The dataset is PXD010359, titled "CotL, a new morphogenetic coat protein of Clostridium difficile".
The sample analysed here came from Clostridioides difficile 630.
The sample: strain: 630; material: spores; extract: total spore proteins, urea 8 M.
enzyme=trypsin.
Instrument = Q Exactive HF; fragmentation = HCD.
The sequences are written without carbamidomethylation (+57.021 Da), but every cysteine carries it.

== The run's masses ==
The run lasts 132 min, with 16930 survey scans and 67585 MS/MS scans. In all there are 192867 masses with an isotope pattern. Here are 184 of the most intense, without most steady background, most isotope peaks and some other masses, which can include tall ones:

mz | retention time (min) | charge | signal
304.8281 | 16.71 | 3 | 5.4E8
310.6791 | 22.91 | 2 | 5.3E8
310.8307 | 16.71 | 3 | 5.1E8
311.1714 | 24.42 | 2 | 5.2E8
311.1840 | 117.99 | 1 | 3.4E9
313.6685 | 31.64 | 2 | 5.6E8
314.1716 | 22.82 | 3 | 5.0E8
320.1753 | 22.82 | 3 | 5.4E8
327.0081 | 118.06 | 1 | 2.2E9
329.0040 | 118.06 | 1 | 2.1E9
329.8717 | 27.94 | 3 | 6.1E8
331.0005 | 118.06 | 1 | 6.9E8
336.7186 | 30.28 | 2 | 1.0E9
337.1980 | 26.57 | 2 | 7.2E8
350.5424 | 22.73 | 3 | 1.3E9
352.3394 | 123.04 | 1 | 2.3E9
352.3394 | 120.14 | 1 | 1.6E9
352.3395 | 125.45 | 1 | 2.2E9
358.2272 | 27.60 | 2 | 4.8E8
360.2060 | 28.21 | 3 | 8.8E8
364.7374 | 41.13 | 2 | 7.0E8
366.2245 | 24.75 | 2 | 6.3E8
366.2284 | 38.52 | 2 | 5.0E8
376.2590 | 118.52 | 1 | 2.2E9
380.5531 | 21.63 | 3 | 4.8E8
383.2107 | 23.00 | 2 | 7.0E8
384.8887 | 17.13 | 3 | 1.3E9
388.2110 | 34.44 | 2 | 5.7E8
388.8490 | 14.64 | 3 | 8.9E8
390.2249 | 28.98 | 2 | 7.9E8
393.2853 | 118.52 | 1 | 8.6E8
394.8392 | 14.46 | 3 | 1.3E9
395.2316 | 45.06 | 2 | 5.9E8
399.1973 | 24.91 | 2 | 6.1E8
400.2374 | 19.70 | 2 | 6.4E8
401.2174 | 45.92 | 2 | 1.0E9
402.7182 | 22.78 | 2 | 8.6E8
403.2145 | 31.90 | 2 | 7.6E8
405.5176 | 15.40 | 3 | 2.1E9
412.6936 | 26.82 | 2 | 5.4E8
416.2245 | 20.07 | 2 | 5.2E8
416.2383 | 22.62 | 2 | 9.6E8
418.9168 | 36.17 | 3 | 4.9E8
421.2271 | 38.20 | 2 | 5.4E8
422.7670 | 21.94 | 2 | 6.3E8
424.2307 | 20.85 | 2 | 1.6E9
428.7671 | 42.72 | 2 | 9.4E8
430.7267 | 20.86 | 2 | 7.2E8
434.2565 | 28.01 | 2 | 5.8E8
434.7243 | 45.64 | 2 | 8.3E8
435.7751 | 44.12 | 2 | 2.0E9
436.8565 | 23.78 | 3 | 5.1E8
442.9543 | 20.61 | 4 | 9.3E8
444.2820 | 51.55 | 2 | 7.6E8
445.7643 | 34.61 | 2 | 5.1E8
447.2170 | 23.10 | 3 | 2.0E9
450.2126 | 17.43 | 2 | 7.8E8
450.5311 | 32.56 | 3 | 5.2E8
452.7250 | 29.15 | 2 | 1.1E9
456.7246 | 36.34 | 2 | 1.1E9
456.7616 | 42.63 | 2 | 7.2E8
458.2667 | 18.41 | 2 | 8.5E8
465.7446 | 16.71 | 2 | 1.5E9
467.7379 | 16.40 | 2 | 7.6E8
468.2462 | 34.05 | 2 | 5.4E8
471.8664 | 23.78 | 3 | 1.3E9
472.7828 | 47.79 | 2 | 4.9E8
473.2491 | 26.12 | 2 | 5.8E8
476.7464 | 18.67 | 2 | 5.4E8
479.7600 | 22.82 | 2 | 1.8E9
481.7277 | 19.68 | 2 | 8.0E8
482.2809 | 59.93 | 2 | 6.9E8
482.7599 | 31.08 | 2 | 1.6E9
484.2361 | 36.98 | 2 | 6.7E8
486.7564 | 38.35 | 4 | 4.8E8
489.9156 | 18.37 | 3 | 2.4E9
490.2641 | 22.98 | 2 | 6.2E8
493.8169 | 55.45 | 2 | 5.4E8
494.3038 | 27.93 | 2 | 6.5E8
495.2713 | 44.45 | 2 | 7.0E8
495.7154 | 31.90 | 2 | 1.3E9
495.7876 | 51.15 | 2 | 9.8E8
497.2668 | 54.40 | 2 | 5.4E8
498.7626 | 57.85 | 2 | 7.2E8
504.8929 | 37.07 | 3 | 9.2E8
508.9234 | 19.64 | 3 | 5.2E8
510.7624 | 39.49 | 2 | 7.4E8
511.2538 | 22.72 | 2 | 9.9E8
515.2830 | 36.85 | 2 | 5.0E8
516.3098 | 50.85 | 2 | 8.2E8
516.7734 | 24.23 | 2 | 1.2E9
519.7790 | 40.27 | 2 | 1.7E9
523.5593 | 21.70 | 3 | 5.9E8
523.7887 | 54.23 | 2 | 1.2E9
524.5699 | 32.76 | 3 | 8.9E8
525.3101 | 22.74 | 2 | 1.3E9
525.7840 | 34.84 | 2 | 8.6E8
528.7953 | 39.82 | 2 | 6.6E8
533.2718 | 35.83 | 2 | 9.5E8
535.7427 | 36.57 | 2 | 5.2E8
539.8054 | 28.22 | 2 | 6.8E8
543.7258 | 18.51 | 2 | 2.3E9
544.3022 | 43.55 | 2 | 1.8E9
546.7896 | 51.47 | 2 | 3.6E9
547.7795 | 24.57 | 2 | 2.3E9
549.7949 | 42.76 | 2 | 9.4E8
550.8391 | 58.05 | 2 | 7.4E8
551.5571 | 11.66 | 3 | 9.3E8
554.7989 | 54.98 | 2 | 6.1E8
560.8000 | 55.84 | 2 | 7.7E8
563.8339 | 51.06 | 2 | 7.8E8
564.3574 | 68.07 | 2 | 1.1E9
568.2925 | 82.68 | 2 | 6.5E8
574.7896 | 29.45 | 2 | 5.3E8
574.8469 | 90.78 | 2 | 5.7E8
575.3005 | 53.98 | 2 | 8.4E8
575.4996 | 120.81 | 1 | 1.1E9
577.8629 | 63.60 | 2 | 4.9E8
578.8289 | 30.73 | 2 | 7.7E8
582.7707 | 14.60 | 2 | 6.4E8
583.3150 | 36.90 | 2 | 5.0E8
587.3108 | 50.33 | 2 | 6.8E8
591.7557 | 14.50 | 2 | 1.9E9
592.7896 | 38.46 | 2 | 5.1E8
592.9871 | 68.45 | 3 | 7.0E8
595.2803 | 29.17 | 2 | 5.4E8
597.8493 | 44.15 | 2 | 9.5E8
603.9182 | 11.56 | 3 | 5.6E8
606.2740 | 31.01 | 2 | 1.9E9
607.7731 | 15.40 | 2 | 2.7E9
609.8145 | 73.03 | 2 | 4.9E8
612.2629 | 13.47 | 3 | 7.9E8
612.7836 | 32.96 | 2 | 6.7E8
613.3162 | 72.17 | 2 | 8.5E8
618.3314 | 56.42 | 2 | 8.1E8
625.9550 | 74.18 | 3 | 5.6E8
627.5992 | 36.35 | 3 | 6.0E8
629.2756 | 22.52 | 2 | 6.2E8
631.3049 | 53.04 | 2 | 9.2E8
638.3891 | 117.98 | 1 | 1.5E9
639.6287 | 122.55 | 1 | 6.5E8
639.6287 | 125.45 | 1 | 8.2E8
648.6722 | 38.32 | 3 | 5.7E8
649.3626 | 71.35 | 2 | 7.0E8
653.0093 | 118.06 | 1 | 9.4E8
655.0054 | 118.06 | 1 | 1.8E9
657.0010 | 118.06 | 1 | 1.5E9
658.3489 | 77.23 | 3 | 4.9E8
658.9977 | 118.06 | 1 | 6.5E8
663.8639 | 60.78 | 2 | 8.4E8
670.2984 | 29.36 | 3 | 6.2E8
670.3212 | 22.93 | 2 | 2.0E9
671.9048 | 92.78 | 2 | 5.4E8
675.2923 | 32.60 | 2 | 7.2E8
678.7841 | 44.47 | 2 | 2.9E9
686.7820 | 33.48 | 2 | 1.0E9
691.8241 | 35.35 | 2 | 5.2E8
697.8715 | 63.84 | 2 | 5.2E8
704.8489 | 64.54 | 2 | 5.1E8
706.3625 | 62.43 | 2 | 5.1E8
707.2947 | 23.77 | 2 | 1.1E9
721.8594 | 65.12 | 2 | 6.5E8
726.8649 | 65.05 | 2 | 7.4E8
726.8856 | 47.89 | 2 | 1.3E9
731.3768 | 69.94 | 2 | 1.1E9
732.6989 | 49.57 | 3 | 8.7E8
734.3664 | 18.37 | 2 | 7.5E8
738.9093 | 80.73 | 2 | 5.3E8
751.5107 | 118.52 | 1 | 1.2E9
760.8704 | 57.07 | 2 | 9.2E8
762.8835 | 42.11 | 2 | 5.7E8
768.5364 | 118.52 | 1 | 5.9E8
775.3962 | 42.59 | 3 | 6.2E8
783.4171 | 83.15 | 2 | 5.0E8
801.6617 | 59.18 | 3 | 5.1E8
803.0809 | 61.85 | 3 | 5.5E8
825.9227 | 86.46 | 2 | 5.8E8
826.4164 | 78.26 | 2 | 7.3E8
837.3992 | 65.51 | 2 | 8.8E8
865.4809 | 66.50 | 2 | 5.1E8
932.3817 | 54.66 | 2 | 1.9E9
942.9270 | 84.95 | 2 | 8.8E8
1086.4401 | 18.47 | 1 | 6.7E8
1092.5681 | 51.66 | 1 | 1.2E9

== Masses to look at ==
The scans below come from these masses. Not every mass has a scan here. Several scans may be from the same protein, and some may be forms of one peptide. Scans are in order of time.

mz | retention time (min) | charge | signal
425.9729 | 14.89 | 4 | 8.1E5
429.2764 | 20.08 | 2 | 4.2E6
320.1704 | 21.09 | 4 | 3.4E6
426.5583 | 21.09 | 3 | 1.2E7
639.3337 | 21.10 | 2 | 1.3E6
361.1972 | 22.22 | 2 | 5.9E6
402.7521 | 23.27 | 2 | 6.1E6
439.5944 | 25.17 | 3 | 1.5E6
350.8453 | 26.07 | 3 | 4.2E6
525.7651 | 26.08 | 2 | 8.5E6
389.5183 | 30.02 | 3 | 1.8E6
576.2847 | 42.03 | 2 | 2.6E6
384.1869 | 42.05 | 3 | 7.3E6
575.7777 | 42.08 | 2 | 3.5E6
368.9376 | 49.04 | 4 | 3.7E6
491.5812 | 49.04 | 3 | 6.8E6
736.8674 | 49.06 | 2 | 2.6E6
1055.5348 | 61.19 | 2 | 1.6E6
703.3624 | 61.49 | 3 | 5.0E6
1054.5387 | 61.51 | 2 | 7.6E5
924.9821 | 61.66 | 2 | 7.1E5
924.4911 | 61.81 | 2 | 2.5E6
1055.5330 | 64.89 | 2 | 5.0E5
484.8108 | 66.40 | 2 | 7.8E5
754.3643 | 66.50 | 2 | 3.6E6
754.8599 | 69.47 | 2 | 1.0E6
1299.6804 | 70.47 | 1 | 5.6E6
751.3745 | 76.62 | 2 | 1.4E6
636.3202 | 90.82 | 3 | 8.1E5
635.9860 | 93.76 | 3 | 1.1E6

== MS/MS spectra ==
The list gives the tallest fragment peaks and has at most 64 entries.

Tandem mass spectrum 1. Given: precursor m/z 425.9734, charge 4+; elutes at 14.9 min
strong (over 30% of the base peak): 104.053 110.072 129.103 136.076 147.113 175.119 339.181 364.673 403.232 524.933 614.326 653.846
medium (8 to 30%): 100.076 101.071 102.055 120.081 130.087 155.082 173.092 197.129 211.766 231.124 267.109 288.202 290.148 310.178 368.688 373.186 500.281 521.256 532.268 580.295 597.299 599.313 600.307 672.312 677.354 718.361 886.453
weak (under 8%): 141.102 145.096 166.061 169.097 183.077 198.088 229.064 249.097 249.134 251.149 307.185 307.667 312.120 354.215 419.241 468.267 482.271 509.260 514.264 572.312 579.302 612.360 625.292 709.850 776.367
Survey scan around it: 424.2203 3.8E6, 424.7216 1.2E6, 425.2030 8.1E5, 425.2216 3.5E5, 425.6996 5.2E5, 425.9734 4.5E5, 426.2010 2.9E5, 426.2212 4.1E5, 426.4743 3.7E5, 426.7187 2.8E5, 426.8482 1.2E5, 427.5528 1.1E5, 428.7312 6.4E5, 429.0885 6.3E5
Fragment ions:
y1+: 175.119
y2+: 290.148
y3+: 403.232
y4+: 532.268
y7+: 886.453
y9++: 572.312
y10++: 653.846
y11++: 718.361
y12+++: 524.933
b8++: 521.256
y4-H2O+: 514.264
y11-NH3++: 709.850
b2-NH3+: 249.134
imm(E): 102.055
imm(H): 110.072
imm(Y): 136.076
Best match: KHEYTRPEKEIDR [secure, 99%]
Source protein: SpoOJ/ParA/ParB/repB family protein (CD630_09960, Q18AJ7)

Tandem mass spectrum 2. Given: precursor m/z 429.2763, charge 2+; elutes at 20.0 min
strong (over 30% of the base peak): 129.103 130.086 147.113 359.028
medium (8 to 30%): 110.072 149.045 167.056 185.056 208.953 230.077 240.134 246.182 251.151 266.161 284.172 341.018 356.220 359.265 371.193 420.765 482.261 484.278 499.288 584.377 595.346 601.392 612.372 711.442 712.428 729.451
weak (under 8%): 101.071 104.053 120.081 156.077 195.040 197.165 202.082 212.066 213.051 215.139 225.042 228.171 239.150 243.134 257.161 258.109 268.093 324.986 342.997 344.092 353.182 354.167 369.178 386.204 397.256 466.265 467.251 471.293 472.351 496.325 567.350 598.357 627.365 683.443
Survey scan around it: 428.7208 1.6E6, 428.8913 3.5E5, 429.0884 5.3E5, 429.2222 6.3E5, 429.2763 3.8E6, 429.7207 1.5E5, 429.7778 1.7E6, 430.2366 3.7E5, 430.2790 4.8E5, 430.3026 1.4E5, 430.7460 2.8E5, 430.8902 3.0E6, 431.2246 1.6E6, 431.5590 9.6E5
Fragment ions:
y1+: 147.113
y2+: 246.182
y3+: 359.265
y4+: 472.351
y5+: 601.392
y6+: 729.451
b2+: 257.161
b3+: 386.204
b4+: 499.288
b5+: 612.372
b6+: 711.442
b6++: 356.220
y1-H2O+: 129.103
y1-NH3+: 130.086
y2-H2O+: 228.171
y6-NH3+: 712.428
b2-H2O+: 239.150
b2-NH3+: 240.134
b3-NH3+: 369.178
b4-NH3+: 482.261
b5-NH3+: 595.346
a4+: 471.293
a5+: 584.377
a6+: 683.443
p-NH3++: 420.765
int EI-CO: 215.139
int EI: 243.134
int QE: 258.109
int QEI-H2O: 353.182
int QEI: 371.193
int QEIL: 484.278
imm(Q): 101.071
Best match: KQEILVK [secure, 99%]
Source protein: SpoOJ/ParA/ParB/repB family protein (CD630_09960, Q18AJ7)

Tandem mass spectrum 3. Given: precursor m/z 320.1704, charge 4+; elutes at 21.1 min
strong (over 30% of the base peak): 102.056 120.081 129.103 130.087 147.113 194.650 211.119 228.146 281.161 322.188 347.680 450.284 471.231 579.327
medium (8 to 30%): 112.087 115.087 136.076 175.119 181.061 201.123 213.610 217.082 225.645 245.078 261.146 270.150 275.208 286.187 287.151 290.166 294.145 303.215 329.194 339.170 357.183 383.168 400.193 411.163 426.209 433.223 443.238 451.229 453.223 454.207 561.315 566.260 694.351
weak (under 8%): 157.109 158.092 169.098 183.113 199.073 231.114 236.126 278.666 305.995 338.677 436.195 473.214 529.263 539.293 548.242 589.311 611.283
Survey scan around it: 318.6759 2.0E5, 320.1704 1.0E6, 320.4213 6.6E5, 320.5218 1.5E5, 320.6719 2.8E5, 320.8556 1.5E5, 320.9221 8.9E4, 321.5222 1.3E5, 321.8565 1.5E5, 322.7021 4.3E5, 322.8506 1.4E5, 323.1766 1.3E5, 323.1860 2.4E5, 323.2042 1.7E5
Fragment ions:
y1+: 147.113
y2+: 303.215
y3+: 450.284
y3++: 225.645
y4+: 579.327
y4++: 290.166
y5+: 694.351
y5++: 347.680
b2+: 228.146
b4+: 471.231
y1-H2O+: 129.103
y1-NH3+: 130.087
y2-NH3+: 286.187
y4-H2O+: 561.315
y4-H2O++: 281.161
y5-H2O++: 338.677
y5-NH3++: 339.170
b2-NH3+: 211.119
b4-H2O+: 453.223
b4-NH3+: 454.207
a3+: 329.194
a4+: 443.238
int DE-CO: 217.082
int DE: 245.078
int REN: 400.193
int EFR: 433.223
imm(E): 102.056
imm(R-NH3): 112.087
imm(F): 120.081
Best match: ARENLDEFRK [secure, 99%]
Source protein: SpoOJ/ParA/ParB/repB family protein (CD630_09960, Q18AJ7)

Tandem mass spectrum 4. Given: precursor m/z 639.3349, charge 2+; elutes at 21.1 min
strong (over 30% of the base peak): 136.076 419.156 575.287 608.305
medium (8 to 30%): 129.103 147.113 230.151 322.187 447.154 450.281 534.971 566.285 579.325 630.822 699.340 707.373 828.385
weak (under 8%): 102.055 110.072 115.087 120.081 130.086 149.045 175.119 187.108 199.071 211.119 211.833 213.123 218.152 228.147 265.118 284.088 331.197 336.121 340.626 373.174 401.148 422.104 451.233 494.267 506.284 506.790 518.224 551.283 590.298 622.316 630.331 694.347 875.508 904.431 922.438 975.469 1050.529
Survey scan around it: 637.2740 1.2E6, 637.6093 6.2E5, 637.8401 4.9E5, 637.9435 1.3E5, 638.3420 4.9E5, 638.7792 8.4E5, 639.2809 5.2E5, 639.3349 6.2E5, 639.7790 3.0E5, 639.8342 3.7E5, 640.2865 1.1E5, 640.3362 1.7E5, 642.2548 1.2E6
The same neutral mass as scan 3, at another charge and at about the same time. Recurring here: that scan's b2+, y1+, y3+, y4+ and y5+.
Fragment ions:
y1+: 147.113
y3+: 450.281
y4+: 579.325
y5+: 694.347
y8+: 1050.529
b2+: 228.147
b6+: 699.340
b7+: 828.385
b8+: 975.469
b9++: 566.285
y1-H2O+: 129.103
y1-NH3+: 130.086
b2-NH3+: 211.119
p-H2O++: 630.331
p-NH3++: 630.822
imm(E): 102.055
imm(F): 120.081
Best match: ARENLDEFRK [secure, 99%]
Source protein: SpoOJ/ParA/ParB/repB family protein (CD630_09960, Q18AJ7)

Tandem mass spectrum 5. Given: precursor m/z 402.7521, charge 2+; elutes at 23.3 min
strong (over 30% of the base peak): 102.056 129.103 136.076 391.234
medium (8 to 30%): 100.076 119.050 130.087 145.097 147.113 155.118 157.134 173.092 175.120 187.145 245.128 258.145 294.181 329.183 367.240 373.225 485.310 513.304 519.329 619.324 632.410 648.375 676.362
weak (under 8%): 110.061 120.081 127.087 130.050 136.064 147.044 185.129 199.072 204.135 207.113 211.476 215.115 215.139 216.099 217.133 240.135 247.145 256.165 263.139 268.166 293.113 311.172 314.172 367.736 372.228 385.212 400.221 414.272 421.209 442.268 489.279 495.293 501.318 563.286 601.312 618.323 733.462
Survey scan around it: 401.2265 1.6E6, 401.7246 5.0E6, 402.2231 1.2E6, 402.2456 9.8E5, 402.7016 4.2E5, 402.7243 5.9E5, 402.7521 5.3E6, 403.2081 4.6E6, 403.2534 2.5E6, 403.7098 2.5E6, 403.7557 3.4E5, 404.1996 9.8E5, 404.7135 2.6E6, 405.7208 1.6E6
Fragment ions:
y1+: 147.113
y2+: 294.181
y3+: 391.234
y4+: 519.329
y5+: 632.410
y6+: 733.462
b2+: 173.092
b4+: 414.272
b5++: 256.165
y1-H2O+: 129.103
y1-NH3+: 130.087
y3-H2O+: 373.225
y4-H2O+: 501.318
b3-H2O+: 268.166
a2+: 145.097
imm(F): 120.081
Best match: ATIKPFK [secure, 98%]
Source protein: SpoOJ/ParA/ParB/repB family protein (CD630_09960, Q18AJ7)

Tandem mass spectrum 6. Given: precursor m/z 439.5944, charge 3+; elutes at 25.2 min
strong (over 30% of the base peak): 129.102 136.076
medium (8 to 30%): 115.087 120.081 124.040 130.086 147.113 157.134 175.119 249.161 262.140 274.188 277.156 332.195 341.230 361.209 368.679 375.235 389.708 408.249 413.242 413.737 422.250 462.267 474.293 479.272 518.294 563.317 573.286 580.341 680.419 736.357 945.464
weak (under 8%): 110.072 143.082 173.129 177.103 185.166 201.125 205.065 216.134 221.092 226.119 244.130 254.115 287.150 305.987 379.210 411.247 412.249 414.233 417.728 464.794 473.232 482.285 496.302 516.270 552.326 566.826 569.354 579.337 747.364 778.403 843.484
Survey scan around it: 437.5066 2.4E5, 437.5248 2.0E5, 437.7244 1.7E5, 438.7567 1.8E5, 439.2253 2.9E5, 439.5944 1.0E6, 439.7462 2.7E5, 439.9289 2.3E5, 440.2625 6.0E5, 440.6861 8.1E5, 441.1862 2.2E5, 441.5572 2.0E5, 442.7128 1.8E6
Fragment ions:
y1+: 147.113
y2+: 262.140
y3+: 361.209
y4+: 474.293
y9++: 566.826
b3+: 341.230
b5+: 552.326
b6+: 680.419
b7+: 843.484
b7++: 422.250
y1-H2O+: 129.102
y1-NH3+: 130.086
y2-H2O+: 244.130
b7-H2O++: 413.242
b7-NH3++: 413.737
a2+: 157.134
int YI-CO: 249.161
int YI: 277.156
int RPNK: 496.302
imm(Y): 136.076
Best match: AIRPNKYIVDK [secure, 99%]
Source protein: SpoOJ/ParA/ParB/repB family protein (CD630_09960, Q18AJ7)

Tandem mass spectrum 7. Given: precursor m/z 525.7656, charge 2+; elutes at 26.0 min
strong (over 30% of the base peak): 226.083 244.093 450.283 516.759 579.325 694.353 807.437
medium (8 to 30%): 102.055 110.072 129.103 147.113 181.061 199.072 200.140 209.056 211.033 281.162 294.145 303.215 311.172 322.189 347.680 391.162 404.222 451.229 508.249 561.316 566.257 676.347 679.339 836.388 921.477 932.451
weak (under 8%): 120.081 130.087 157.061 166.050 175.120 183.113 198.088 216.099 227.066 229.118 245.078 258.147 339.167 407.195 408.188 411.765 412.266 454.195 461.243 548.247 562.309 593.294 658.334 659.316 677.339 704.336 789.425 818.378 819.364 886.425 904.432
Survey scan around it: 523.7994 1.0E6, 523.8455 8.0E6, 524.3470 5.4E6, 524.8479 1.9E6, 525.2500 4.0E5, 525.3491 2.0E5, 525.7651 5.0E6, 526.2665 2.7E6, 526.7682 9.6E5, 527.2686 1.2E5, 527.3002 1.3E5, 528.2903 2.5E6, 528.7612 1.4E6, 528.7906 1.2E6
Relative to scan 3, the neutral mass is about 227.14 Da lighter. Recurring here: that scan's y1+, y2+, y3+, y4+, y5+ and y5++. Moved by the same mass: that scan's b4+ to 244.093 (b2+ here).
Fragment ions:
y1+: 147.113
y2+: 303.215
y3+: 450.283
y4+: 579.325
y5+: 694.353
y5++: 347.680
y6+: 807.437
y6++: 404.222
y7+: 921.477
y7++: 461.243
b2+: 244.093
y1-H2O+: 129.103
y1-NH3+: 130.087
y4-H2O+: 561.316
y4-H2O++: 281.162
y5-H2O+: 676.347
y6-H2O+: 789.425
b2-H2O+: 226.083
b2-NH3+: 227.066
b3-H2O+: 339.167
b4-H2O+: 454.195
a1+: 102.055
a2+: 216.099
p-H2O++: 516.759
int LD: 229.118
int DE: 245.078
int DEFR: 548.247
imm(F): 120.081
Best match: ENLDEFRK [secure, 99%]
Source protein: SpoOJ/ParA/ParB/repB family protein (CD630_09960, Q18AJ7)

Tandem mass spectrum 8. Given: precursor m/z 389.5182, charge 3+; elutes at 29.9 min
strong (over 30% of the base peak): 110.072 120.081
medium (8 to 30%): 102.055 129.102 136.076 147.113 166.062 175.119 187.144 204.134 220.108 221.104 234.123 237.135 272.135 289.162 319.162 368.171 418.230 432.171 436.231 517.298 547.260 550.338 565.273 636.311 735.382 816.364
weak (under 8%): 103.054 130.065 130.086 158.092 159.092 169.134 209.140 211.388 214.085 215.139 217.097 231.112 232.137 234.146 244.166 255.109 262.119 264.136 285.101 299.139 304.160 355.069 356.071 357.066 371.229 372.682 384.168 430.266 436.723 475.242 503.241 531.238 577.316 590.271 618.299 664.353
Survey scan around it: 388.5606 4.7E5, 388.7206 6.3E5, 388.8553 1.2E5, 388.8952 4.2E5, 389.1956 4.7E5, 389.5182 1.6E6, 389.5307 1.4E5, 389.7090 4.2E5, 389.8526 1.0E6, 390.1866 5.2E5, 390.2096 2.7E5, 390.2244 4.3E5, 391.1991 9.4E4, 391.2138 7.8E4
Fragment ions:
y1+: 175.119
y2+: 289.162
y3+: 436.231
y4+: 565.273
y5+: 636.311
y6+: 735.382
y7++: 436.723
b3+: 432.171
b4+: 531.238
y1-NH3+: 158.092
y2-NH3+: 272.135
y4-H2O+: 547.260
y5-H2O+: 618.299
b2-CH4SO+: 231.112
b3-CH4SO+: 368.171
a4+: 503.241
int HV-CO: 209.140
int FN-CO: 234.123
int HV: 237.135
int FN: 262.119
int M(ox)H: 285.101
int M(ox)HV: 384.168
imm(E): 102.055
imm(H): 110.072
imm(F): 120.081
Best match: FM(ox)HVAEFNR [secure, 99%]
Source protein: UDP-N-acetylglucosamine 1-carboxyvinyltransferase (murA, Q18CL1)

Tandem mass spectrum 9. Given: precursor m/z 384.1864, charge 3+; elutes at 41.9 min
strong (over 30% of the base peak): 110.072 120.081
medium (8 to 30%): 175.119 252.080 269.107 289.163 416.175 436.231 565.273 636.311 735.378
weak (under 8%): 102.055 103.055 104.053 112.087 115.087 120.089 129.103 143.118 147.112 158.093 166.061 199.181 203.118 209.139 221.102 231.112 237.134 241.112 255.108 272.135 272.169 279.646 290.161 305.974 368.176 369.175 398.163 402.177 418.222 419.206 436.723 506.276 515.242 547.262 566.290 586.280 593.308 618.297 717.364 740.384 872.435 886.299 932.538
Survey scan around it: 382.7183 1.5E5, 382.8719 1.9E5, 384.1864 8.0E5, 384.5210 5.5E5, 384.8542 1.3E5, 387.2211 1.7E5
Against scan 8, this peptide measures about 16.00 Da lighter. The peaks in common include scan 8's y1+, y2+, y3+, y4+, y5+, y6+ and y7++. Shifted by that mass: that scan's b3+ to 416.175, b4+ to 515.242.
Fragment ions:
y1+: 175.119
y2+: 289.163
y3+: 436.231
y4+: 565.273
y5+: 636.311
y6+: 735.378
y7+: 872.435
y7++: 436.723
b3+: 416.175
b4+: 515.242
b5+: 586.280
y1-NH3+: 158.093
y2-NH3+: 272.135
y3-H2O+: 418.222
y3-NH3+: 419.206
y4-H2O+: 547.262
y5-H2O+: 618.297
y6-H2O+: 717.364
b3-H2O+: 398.163
int HV-CO: 209.139
int HV: 237.134
int MH-CO: 241.112
int MH: 269.107
int MHV: 368.176
imm(E): 102.055
imm(M): 104.053
imm(H): 110.072
imm(R-NH3): 112.087
imm(F): 120.081
Best match: FMHVAEFNR [secure, 99%]
Source protein: UDP-N-acetylglucosamine 1-carboxyvinyltransferase (murA, Q18CL1)

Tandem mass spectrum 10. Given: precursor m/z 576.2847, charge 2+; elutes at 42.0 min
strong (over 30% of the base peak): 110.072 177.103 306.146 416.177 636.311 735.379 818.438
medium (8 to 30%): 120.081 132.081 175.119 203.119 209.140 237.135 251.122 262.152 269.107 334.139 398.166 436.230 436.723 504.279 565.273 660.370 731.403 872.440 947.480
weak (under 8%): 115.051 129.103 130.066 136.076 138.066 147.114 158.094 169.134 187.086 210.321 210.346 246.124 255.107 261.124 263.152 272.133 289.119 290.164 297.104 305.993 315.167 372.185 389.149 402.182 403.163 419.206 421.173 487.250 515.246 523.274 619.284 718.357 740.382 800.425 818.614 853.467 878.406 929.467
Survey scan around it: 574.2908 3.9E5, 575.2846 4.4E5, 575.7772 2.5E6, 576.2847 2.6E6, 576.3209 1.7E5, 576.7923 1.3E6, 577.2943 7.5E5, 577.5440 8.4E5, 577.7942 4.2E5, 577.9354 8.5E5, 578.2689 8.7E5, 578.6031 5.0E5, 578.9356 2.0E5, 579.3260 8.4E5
Fragment ions:
y1+: 175.119
y3+: 436.230
y4+: 565.273
y5+: 636.311
y6+: 735.379
y7+: 872.440
y7++: 436.723
b3+: 416.177
b4+: 515.246
y1-NH3+: 158.094
y2-NH3+: 272.133
y3-NH3+: 419.206
y5-NH3+: 619.284
y6-NH3+: 718.357
b3-H2O+: 398.166
a2+: 251.122
a4+: 487.250
int HV-CO: 209.140
int HV: 237.135
int MH: 269.107
imm(H): 110.072
imm(F): 120.081
Best match: FMHVAEFNR as its M+1 isotope [probable, 90%]
Source protein: UDP-N-acetylglucosamine 1-carboxyvinyltransferase (murA, Q18CL1)

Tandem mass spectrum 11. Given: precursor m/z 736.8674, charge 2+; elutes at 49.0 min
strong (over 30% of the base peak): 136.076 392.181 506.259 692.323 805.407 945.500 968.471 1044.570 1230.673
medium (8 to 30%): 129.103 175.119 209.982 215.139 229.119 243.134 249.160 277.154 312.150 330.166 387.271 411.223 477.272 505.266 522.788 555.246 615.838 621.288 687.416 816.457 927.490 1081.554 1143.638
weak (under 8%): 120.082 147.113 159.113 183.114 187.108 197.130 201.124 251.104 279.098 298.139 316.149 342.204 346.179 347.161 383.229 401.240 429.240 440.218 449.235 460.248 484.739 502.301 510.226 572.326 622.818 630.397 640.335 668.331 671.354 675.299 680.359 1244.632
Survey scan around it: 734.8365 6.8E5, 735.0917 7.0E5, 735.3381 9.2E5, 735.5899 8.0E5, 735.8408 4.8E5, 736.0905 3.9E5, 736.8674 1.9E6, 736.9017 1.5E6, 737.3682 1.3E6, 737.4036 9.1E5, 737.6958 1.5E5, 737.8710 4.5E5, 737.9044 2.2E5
Fragment ions:
y1+: 175.119
y3+: 449.235
y4+: 506.259
y5+: 621.288
y6+: 692.323
y7+: 805.407
y8+: 968.471
y8++: 484.739
y9+: 1081.554
y10++: 622.818
b2+: 229.119
b3+: 392.181
b4+: 505.266
b5+: 668.331
y6-NH3+: 675.299
a2+: 201.124
a4+: 477.272
a5+: 640.335
int YL-CO: 249.160
int DY-CO: 251.104
int YL: 277.154
int DY: 279.098
int YLY: 440.218
int DYLY: 555.246
imm(Y): 136.076
Best match: LDYLYIADGHHR [secure, 99%]
Source protein: SpoOJ/ParA/ParB/repB family protein (CD630_09960, Q18AJ7)
Probable second peptide in the scan: IESVVEEGKDVLR/2 at m/z 736.90, with b2+ 243.134, b3+ 330.166, y3+ 387.271, y4+ 502.301, y5+ 630.397, y6+ 687.416, y7+ 816.457, y8+ 945.500, y9+ 1044.570, y10+ 1143.638, y11+ 1230.673

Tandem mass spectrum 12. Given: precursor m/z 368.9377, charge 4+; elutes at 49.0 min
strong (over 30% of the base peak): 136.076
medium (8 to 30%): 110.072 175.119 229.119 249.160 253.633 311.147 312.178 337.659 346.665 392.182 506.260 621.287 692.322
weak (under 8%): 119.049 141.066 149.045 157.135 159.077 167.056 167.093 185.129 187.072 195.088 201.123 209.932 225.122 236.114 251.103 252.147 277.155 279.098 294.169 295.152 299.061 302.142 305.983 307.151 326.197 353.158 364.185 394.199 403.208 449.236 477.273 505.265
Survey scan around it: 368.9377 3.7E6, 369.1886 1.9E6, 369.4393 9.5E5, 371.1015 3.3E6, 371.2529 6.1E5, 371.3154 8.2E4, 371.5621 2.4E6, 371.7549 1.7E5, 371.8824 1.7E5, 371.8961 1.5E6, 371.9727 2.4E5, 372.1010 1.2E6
Same neutral mass as scan 11, in a different charge state and at about the same time. Recurring here: that scan's b2+, b3+, b4+, y1+, y3+, y4+, y5+ and y6+.
Fragment ions:
y1+: 175.119
y2+: 312.178
y3+: 449.236
y3++: 225.122
y4+: 506.260
y4++: 253.633
y5+: 621.287
y5++: 311.147
y6+: 692.322
y6++: 346.665
y7++: 403.208
b2+: 229.119
b3+: 392.182
b4+: 505.265
y2-H2O+: 294.169
y2-NH3+: 295.152
y5-H2O++: 302.142
y6-H2O++: 337.659
y7-H2O++: 394.199
a2+: 201.123
a3+: 364.185
a4+: 477.273
int IA-CO: 157.135
int AD-CO: 159.077
int GH-CO: 167.093
int IA: 185.129
int AD: 187.072
int GH: 195.088
int YL-CO: 249.160
int DY-CO: 251.103
int YL: 277.155
int DY: 279.098
imm(H): 110.072
imm(Y): 136.076
Best match: LDYLYIADGHHR [secure, 99%]
Source protein: SpoOJ/ParA/ParB/repB family protein (CD630_09960, Q18AJ7)

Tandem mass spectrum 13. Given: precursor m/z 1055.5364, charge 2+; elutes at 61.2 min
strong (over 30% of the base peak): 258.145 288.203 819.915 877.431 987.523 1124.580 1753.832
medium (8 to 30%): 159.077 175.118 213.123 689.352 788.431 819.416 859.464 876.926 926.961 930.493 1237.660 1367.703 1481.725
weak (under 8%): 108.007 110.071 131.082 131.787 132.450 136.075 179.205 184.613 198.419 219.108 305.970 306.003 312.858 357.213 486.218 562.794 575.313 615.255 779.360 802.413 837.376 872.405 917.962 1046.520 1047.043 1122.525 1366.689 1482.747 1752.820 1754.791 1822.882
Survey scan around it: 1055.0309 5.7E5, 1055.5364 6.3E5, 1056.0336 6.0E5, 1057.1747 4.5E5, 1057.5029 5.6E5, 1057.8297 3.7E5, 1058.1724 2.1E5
Fragment ions:
y1+: 175.118
y2+: 288.203
y5+: 575.313
y6+: 689.352
y7+: 788.431
y8+: 859.464
y9+: 930.493
y10+: 987.523
y11+: 1124.580
y11++: 562.794
y12+: 1237.660
y13+: 1366.689
y14+: 1481.725
y16++: 819.416
y17+: 1752.820
y17++: 876.926
b2+: 159.077
b3+: 258.145
b4+: 357.213
b9+: 872.405
b11+: 1122.525
y18-NH3++: 917.962
a2+: 131.082
p-NH3++: 1046.520
imm(H): 110.071
y16++ isotope: 819.915
y17++ isotope: 877.431
y13+ isotope: 1367.703
y17+ isotope: 1753.832
Best match: SAVVN(deam)GVDELHGAAVNATDLR as its M+1 isotope [probable, 90%]
Source protein: UDP-N-acetylglucosamine 1-carboxyvinyltransferase (murA, Q18CL1)

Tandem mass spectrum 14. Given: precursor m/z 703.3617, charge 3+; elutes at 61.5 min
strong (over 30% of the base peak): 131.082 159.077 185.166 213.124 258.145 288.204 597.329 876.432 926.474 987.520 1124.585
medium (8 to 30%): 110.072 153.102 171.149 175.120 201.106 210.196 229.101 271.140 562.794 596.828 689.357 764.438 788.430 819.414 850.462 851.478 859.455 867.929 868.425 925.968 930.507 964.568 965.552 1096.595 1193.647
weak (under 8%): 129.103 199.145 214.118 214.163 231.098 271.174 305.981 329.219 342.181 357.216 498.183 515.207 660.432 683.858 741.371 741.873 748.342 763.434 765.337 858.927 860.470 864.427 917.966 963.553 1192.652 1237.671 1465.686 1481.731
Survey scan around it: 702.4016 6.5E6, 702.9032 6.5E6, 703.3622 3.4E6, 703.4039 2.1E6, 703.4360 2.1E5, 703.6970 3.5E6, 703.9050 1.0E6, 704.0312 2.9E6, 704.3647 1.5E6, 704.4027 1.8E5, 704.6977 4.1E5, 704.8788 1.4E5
Fragment ions:
y1+: 175.120
y2+: 288.204
y6+: 689.357
y7+: 788.430
y8+: 859.455
y9+: 930.507
y10+: 987.520
y11+: 1124.585
y11++: 562.794
y12+: 1237.671
y13++: 683.858
y14+: 1481.731
y14++: 741.371
y16++: 819.414
y17++: 876.432
y18++: 925.968
b2+: 159.077
b3+: 258.145
b4+: 357.216
y2-NH3+: 271.174
y17-NH3++: 867.929
a2+: 131.082
a4+: 329.219
int VV-CO: 171.149
int VV: 199.145
int VN: 214.118
int VNG: 271.140
imm(H): 110.072
y14++ isotope: 741.873
y17-NH3++ isotope: 868.425
y18++ isotope: 926.474
Best match: SAVVNGVDELHGAAVNATDLR [secure, 99%]
Source protein: UDP-N-acetylglucosamine 1-carboxyvinyltransferase (murA, Q18CL1)

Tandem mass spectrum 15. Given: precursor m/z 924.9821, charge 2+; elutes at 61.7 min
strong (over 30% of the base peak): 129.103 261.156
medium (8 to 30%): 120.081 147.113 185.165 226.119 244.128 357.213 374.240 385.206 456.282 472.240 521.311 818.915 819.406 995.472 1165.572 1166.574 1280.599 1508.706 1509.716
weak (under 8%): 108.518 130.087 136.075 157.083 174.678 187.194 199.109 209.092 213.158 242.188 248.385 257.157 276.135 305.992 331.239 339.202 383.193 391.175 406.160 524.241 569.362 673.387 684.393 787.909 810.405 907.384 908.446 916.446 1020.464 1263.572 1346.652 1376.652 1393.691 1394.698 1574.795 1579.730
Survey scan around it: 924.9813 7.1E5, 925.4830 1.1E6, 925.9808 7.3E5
Fragment ions:
y1+: 147.113
y2+: 261.156
y3+: 374.240
y4+: 521.311
y7+: 908.446
y8+: 995.472
y10+: 1165.572
y11+: 1280.599
y12+: 1393.691
y13+: 1508.706
y14++: 818.915
b2+: 213.158
b4+: 456.282
b5+: 569.362
b6+: 684.393
y1-H2O+: 129.103
y1-NH3+: 130.087
y2-NH3+: 244.128
y3-NH3+: 357.213
y11-NH3+: 1263.572
y12-NH3+: 1376.652
y14-NH3++: 810.405
a2+: 185.165
int IK: 242.188
int EEF: 406.160
int KDLN(deam): 472.240
imm(F): 120.081
y10+ isotope: 1166.574
y12+ isotope: 1394.698
y13+ isotope: 1509.716
Best match: VIKDLN(deam)GLSEEEFINK [secure, 99%]
Source protein: SpoOJ/ParA/ParB/repB family protein (CD630_09960, Q18AJ7)

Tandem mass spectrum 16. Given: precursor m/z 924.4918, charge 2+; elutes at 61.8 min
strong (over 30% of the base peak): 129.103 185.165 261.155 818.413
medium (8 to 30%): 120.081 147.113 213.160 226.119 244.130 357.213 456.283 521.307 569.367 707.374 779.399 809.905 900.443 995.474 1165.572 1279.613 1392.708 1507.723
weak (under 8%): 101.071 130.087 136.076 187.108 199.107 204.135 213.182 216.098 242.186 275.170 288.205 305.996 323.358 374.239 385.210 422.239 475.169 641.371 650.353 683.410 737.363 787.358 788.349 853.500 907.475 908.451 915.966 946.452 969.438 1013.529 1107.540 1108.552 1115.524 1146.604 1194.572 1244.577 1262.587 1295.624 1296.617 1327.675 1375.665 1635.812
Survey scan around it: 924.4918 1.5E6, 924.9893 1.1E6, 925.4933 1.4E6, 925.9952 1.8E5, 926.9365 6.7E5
Against scan 15, this peptide measures about 0.98 Da lighter. Shared peaks include that scan's b5+, y1+, y2+, y3+, y4+, y7+, y8+ and y10+. Moved by the same mass, divided by the ion's charge: scan 15's b6+ to 683.410, y11+ to 1279.613, y12+ to 1392.708, y13+ to 1507.723, y14++ to 818.413.
Fragment ions:
y1+: 147.113
y2+: 261.155
y3+: 374.239
y4+: 521.307
y5+: 650.353
y6+: 779.399
y7+: 908.451
y8+: 995.474
y9+: 1108.552
y10+: 1165.572
y11+: 1279.613
y12+: 1392.708
y13+: 1507.723
y14+: 1635.812
y14++: 818.413
b2+: 213.160
b4+: 456.283
b5+: 569.367
b6+: 683.410
b12+: 1327.675
y1-H2O+: 129.103
y1-NH3+: 130.087
y2-NH3+: 244.130
y3-NH3+: 357.213
y11-NH3+: 1262.587
y12-NH3+: 1375.665
y14-NH3++: 809.905
a2+: 185.165
p-NH3++: 915.966
int IK: 242.186
int SEEE: 475.169
imm(F): 120.081
Best match: VIKDLNGLSEEEFINK [secure, 99%]
Source protein: SpoOJ/ParA/ParB/repB family protein (CD630_09960, Q18AJ7)

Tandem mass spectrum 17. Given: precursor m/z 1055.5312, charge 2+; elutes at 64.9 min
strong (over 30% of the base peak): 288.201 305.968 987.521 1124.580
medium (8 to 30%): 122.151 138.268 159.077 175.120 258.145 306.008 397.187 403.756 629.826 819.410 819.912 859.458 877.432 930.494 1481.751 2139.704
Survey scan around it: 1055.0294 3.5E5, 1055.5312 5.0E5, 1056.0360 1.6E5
Fragment ions:
y1+: 175.120
y2+: 288.201
y8+: 859.458
y9+: 930.494
y10+: 987.521
y11+: 1124.580
y14+: 1481.751
y16++: 819.410
b2+: 159.077
b3+: 258.145
y16++ isotope: 819.912
Best match: SAVVN(deam)GVDELHGAAVNATDLR as its M+1 isotope [probable, 90%]
Source protein: UDP-N-acetylglucosamine 1-carboxyvinyltransferase (murA, Q18CL1)

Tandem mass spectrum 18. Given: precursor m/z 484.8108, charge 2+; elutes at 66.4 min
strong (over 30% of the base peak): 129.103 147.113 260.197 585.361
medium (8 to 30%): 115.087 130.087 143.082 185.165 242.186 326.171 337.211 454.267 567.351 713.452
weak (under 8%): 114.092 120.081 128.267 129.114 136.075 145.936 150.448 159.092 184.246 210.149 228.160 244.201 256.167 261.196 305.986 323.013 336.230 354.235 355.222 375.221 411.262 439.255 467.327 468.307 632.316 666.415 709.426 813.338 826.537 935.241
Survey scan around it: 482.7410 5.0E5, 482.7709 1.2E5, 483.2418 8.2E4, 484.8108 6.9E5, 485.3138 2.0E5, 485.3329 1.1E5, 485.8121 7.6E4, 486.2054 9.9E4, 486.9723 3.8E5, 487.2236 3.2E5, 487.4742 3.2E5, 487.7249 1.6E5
Fragment ions:
y1+: 147.113
y2+: 260.197
y3+: 375.221
y5+: 585.361
y6+: 713.452
y7+: 826.537
b1+: 143.082
b2+: 256.167
b6+: 709.426
b6++: 355.222
y1-H2O+: 129.103
y1-NH3+: 130.087
y2-H2O+: 242.186
y5-H2O+: 567.351
a1+: 115.087
int PID: 326.171
int PIDI: 439.255
int KPID: 454.267
Best match: (carb)-VLKPIDIK [probable, 90%]
Source protein: UDP-N-acetylglucosamine 1-carboxyvinyltransferase (murA, Q18CL1)

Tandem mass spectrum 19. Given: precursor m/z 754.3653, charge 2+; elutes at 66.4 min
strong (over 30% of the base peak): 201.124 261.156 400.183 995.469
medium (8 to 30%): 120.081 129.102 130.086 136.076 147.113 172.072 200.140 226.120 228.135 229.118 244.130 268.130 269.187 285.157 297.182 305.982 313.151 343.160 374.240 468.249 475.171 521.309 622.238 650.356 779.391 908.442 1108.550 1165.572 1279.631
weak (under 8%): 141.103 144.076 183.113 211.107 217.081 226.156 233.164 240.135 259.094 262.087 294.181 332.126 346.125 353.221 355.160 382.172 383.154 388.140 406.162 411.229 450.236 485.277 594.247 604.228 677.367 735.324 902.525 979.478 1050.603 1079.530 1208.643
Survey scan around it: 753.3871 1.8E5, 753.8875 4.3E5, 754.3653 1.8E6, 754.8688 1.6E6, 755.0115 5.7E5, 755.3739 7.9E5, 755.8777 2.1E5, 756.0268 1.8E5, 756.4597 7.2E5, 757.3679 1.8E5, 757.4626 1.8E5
Against scan 16, this peptide measures about 340.25 Da lighter. Recurring here: that scan's y4+, y5+, y6+, y7+, y8+, y9+, y10+ and y11+. Moved by the same mass: that scan's b5+ to 229.118 (b2+ here), b6+ to 343.160 (b3+ here).
Fragment ions:
y1+: 147.113
y2+: 261.156
y3+: 374.240
y4+: 521.309
y5+: 650.356
y6+: 779.391
y7+: 908.442
y8+: 995.469
y9+: 1108.550
y10+: 1165.572
y11+: 1279.631
b2+: 229.118
b3+: 343.160
b4+: 400.183
y1-H2O+: 129.102
y1-NH3+: 130.086
y2-NH3+: 244.130
b2-H2O+: 211.107
b4-H2O+: 382.172
b4-NH3+: 383.154
a2+: 201.124
int NG-CO: 144.076
int NG: 172.072
int LN-CO: 200.140
int SE: 217.081
int LN: 228.135
int EE: 259.094
int LNG: 285.157
int SEE: 346.125
int EEF: 406.162
int SEEE: 475.171
imm(F): 120.081
Best match: DLNGLSEEEFINK [secure, 99%]
Source protein: SpoOJ/ParA/ParB/repB family protein (CD630_09960, Q18AJ7)

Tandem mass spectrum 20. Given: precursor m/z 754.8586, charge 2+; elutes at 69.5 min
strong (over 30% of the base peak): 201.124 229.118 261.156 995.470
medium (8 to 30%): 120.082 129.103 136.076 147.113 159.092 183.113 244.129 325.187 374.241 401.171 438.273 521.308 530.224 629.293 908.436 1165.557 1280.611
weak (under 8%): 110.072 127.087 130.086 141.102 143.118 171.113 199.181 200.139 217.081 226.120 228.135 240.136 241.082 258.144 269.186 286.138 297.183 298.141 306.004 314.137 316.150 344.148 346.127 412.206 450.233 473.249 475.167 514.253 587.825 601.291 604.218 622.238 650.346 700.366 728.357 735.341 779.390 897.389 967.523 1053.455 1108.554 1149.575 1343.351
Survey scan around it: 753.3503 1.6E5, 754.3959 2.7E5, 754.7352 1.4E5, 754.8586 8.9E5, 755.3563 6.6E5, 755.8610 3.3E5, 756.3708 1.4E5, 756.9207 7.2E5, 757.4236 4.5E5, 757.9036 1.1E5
Relative to scan 19, the neutral mass is about 0.99 Da heavier. Shared peaks include scan 19's y3+, y4+, y5+, y6+, y7+, y8+, y9+ and y10+. Shifted by that mass: that scan's b3+ to 344.148, b4+ to 401.171, y11+ to 1280.611.
Fragment ions:
y1+: 147.113
y2+: 261.156
y3+: 374.241
y4+: 521.308
y5+: 650.346
y6+: 779.390
y7+: 908.436
y8+: 995.470
y9+: 1108.554
y10+: 1165.557
y11+: 1280.611
b2+: 229.118
b3+: 344.148
b4+: 401.171
b5+: 514.253
b6+: 601.291
y1-H2O+: 129.103
y1-NH3+: 130.086
y2-NH3+: 244.129
a2+: 201.124
a3+: 316.150
int GL-CO: 143.118
int GL: 171.113
int IN-CO: 200.139
int SE: 217.081
int IN: 228.135
int GLS-H2O: 240.136
int GLS: 258.144
int LN(deam)G: 286.138
int SEE: 346.127
int SEEE: 475.167
imm(F): 120.082
Best match: DLN(deam)GLSEEEFINK [secure, 99%]
Source protein: SpoOJ/ParA/ParB/repB family protein (CD630_09960, Q18AJ7)

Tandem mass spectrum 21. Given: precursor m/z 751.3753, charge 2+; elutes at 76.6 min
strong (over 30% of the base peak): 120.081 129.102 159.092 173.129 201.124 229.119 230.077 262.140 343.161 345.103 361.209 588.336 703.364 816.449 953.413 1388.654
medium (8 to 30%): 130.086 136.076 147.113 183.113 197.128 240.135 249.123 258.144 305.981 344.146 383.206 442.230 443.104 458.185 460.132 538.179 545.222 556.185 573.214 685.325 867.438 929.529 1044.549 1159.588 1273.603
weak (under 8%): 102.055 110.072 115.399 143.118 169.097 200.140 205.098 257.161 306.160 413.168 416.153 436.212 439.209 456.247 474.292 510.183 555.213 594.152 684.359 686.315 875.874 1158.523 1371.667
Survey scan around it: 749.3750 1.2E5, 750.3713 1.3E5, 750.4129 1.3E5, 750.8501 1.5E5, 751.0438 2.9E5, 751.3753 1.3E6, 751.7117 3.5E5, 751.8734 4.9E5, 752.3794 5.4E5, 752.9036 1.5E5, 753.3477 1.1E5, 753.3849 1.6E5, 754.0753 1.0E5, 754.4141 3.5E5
Fragment ions:
y1+: 147.113
y2+: 262.140
y3+: 361.209
y4+: 474.292
y5+: 588.336
y6+: 703.364
y7+: 816.449
y8+: 929.529
y9+: 1044.549
y10+: 1159.588
y12+: 1388.654
b2+: 229.119
b3+: 343.161
b4+: 458.185
b5+: 573.214
y1-H2O+: 129.102
y1-NH3+: 130.086
y12-NH3++: 686.315
b5-H2O+: 555.213
b5-NH3+: 556.185
a2+: 201.124
a5+: 545.222
int DN: 230.077
int DDI: 344.146
int DND: 345.103
int DNLV: 442.230
int IIDN: 456.247
int DNDD: 460.132
Best match: IDNDDIIDNLVDK [secure, 99%]
Source protein: SpoOJ/ParA/ParB/repB family protein (CD630_09960, Q18AJ7)

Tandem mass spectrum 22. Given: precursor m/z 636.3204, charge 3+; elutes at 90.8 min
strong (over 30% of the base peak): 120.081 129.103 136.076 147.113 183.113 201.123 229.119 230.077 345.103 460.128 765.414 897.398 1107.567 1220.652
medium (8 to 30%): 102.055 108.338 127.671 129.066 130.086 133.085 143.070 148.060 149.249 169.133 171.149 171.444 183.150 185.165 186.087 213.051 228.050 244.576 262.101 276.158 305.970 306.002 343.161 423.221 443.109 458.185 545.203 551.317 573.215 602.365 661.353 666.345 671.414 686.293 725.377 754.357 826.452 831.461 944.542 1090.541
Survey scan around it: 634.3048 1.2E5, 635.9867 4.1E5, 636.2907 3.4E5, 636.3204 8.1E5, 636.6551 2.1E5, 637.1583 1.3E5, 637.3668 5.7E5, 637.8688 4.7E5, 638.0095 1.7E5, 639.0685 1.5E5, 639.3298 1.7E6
Fragment ions:
y1+: 147.113
y2+: 276.158
y3+: 423.221
y4+: 551.317
y5+: 666.345
y6+: 765.414
y9+: 1107.567
y10+: 1220.652
b2+: 229.119
b3+: 343.161
b4+: 458.185
b5+: 573.215
b6+: 686.293
y1-H2O+: 129.103
y1-NH3+: 130.086
y9-NH3+: 1090.541
a2+: 201.123
int DN: 230.077
int DND: 345.103
int DNDD: 460.128
imm(E): 102.055
imm(F): 120.081
Best match: IDNDDIIDNLVDKFEK as its M+1 isotope [secure, 99%]
Source protein: SpoOJ/ParA/ParB/repB family protein (CD630_09960, Q18AJ7)

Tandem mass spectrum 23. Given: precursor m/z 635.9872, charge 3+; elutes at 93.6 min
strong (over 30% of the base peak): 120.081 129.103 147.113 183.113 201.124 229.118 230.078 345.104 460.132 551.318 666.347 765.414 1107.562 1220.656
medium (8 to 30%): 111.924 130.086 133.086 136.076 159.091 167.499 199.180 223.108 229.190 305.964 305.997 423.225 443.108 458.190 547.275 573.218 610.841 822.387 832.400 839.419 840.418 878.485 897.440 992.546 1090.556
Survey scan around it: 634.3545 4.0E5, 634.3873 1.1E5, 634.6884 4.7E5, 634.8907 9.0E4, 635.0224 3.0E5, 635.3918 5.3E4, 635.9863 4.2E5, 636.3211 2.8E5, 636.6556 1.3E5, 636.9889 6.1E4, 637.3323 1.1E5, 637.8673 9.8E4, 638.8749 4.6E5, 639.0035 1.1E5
Relative to scan 21, this peptide measures about 404.20 Da heavier. Shared peaks include that scan's b2+, b4+, b5+ and y1+. Shifted by that mass: scan 21's y2+ to 666.347 (y5+ here), y3+ to 765.414 (y6+ here), y4+ to 878.485 (y7+ here), y5+ to 992.546 (y8+ here), y6+ to 1107.562 (y9+ here).
Fragment ions:
y1+: 147.113
y3+: 423.225
y4+: 551.318
y5+: 666.347
y6+: 765.414
y7+: 878.485
y8+: 992.546
y9+: 1107.562
y10+: 1220.656
y10++: 610.841
y14++: 839.419
b2+: 229.118
b4+: 458.190
b5+: 573.218
y1-H2O+: 129.103
y1-NH3+: 130.086
y9-NH3+: 1090.556
a2+: 201.124
int DN: 230.078
int DND: 345.104
int DNDD: 460.132
imm(F): 120.081
Best match: IDNDDIIDNLVDKFEK [secure, 99%]
Source protein: SpoOJ/ParA/ParB/repB family protein (CD630_09960, Q18AJ7)

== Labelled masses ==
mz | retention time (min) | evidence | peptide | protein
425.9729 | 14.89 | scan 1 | KHEYTRPEKEIDR | SpoOJ/ParA/ParB/repB family protein (Q18AJ7)
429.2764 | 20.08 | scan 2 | KQEILVK | SpoOJ/ParA/ParB/repB family protein (Q18AJ7)
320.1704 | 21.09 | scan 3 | ARENLDEFRK | SpoOJ/ParA/ParB/repB family protein (Q18AJ7)
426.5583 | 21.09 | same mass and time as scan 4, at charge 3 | ARENLDEFRK | SpoOJ/ParA/ParB/repB family protein (Q18AJ7)
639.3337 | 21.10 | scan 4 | ARENLDEFRK | SpoOJ/ParA/ParB/repB family protein (Q18AJ7)
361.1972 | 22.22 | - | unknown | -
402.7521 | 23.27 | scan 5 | ATIKPFK | SpoOJ/ParA/ParB/repB family protein (Q18AJ7)
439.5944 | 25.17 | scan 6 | AIRPNKYIVDK | SpoOJ/ParA/ParB/repB family protein (Q18AJ7)
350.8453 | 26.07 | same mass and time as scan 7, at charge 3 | ENLDEFRK | SpoOJ/ParA/ParB/repB family protein (Q18AJ7)
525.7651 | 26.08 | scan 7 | ENLDEFRK | SpoOJ/ParA/ParB/repB family protein (Q18AJ7)
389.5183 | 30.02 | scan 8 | FM(ox)HVAEFNR | murA
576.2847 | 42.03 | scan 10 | FMHVAEFNR as its M+1 isotope | murA
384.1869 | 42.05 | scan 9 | FMHVAEFNR | murA
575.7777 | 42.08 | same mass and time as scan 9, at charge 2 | FMHVAEFNR | murA
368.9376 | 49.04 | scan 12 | LDYLYIADGHHR | SpoOJ/ParA/ParB/repB family protein (Q18AJ7)
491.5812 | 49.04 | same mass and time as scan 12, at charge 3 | LDYLYIADGHHR | SpoOJ/ParA/ParB/repB family protein (Q18AJ7)
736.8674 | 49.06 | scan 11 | LDYLYIADGHHR | SpoOJ/ParA/ParB/repB family protein (Q18AJ7)
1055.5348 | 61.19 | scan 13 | SAVVN(deam)GVDELHGAAVNATDLR as its M+1 isotope | murA
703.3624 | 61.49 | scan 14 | SAVVNGVDELHGAAVNATDLR | murA
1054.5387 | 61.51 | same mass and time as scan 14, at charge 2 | SAVVNGVDELHGAAVNATDLR | murA
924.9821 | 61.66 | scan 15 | VIKDLN(deam)GLSEEEFINK | SpoOJ/ParA/ParB/repB family protein (Q18AJ7)
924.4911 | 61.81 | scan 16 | VIKDLNGLSEEEFINK | SpoOJ/ParA/ParB/repB family protein (Q18AJ7)
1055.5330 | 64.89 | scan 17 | SAVVN(deam)GVDELHGAAVNATDLR as its M+1 isotope | murA
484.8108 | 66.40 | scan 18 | (carb)-VLKPIDIK | murA
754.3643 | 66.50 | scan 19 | DLNGLSEEEFINK | SpoOJ/ParA/ParB/repB family protein (Q18AJ7)
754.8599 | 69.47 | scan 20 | DLN(deam)GLSEEEFINK | SpoOJ/ParA/ParB/repB family protein (Q18AJ7)
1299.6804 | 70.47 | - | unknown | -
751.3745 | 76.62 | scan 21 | IDNDDIIDNLVDK | SpoOJ/ParA/ParB/repB family protein (Q18AJ7)
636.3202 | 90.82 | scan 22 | IDNDDIIDNLVDKFEK as its M+1 isotope | SpoOJ/ParA/ParB/repB family protein (Q18AJ7)
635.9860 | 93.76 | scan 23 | IDNDDIIDNLVDKFEK | SpoOJ/ParA/ParB/repB family protein (Q18AJ7)

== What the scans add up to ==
- Scans 1, 2, 3, 4, 5, 6, 7, 11, 12, 15, 16, 19, 20, 21, 22 and 23: 11 peptides of SpoOJ/ParA/ParB/repB family protein (CD630_09960, Q18AJ7). These scans cover residues 2-19, 69-84, 121-133, 187-214 and 259-274 of its 416 residues.
- Scans 8, 9, 10, 13, 14, 17 and 18: 3 peptides of UDP-N-acetylglucosamine 1-carboxyvinyltransferase (murA, Q18CL1). These scans cover residues 293-300, 337-345 and 356-376 of its 423 residues.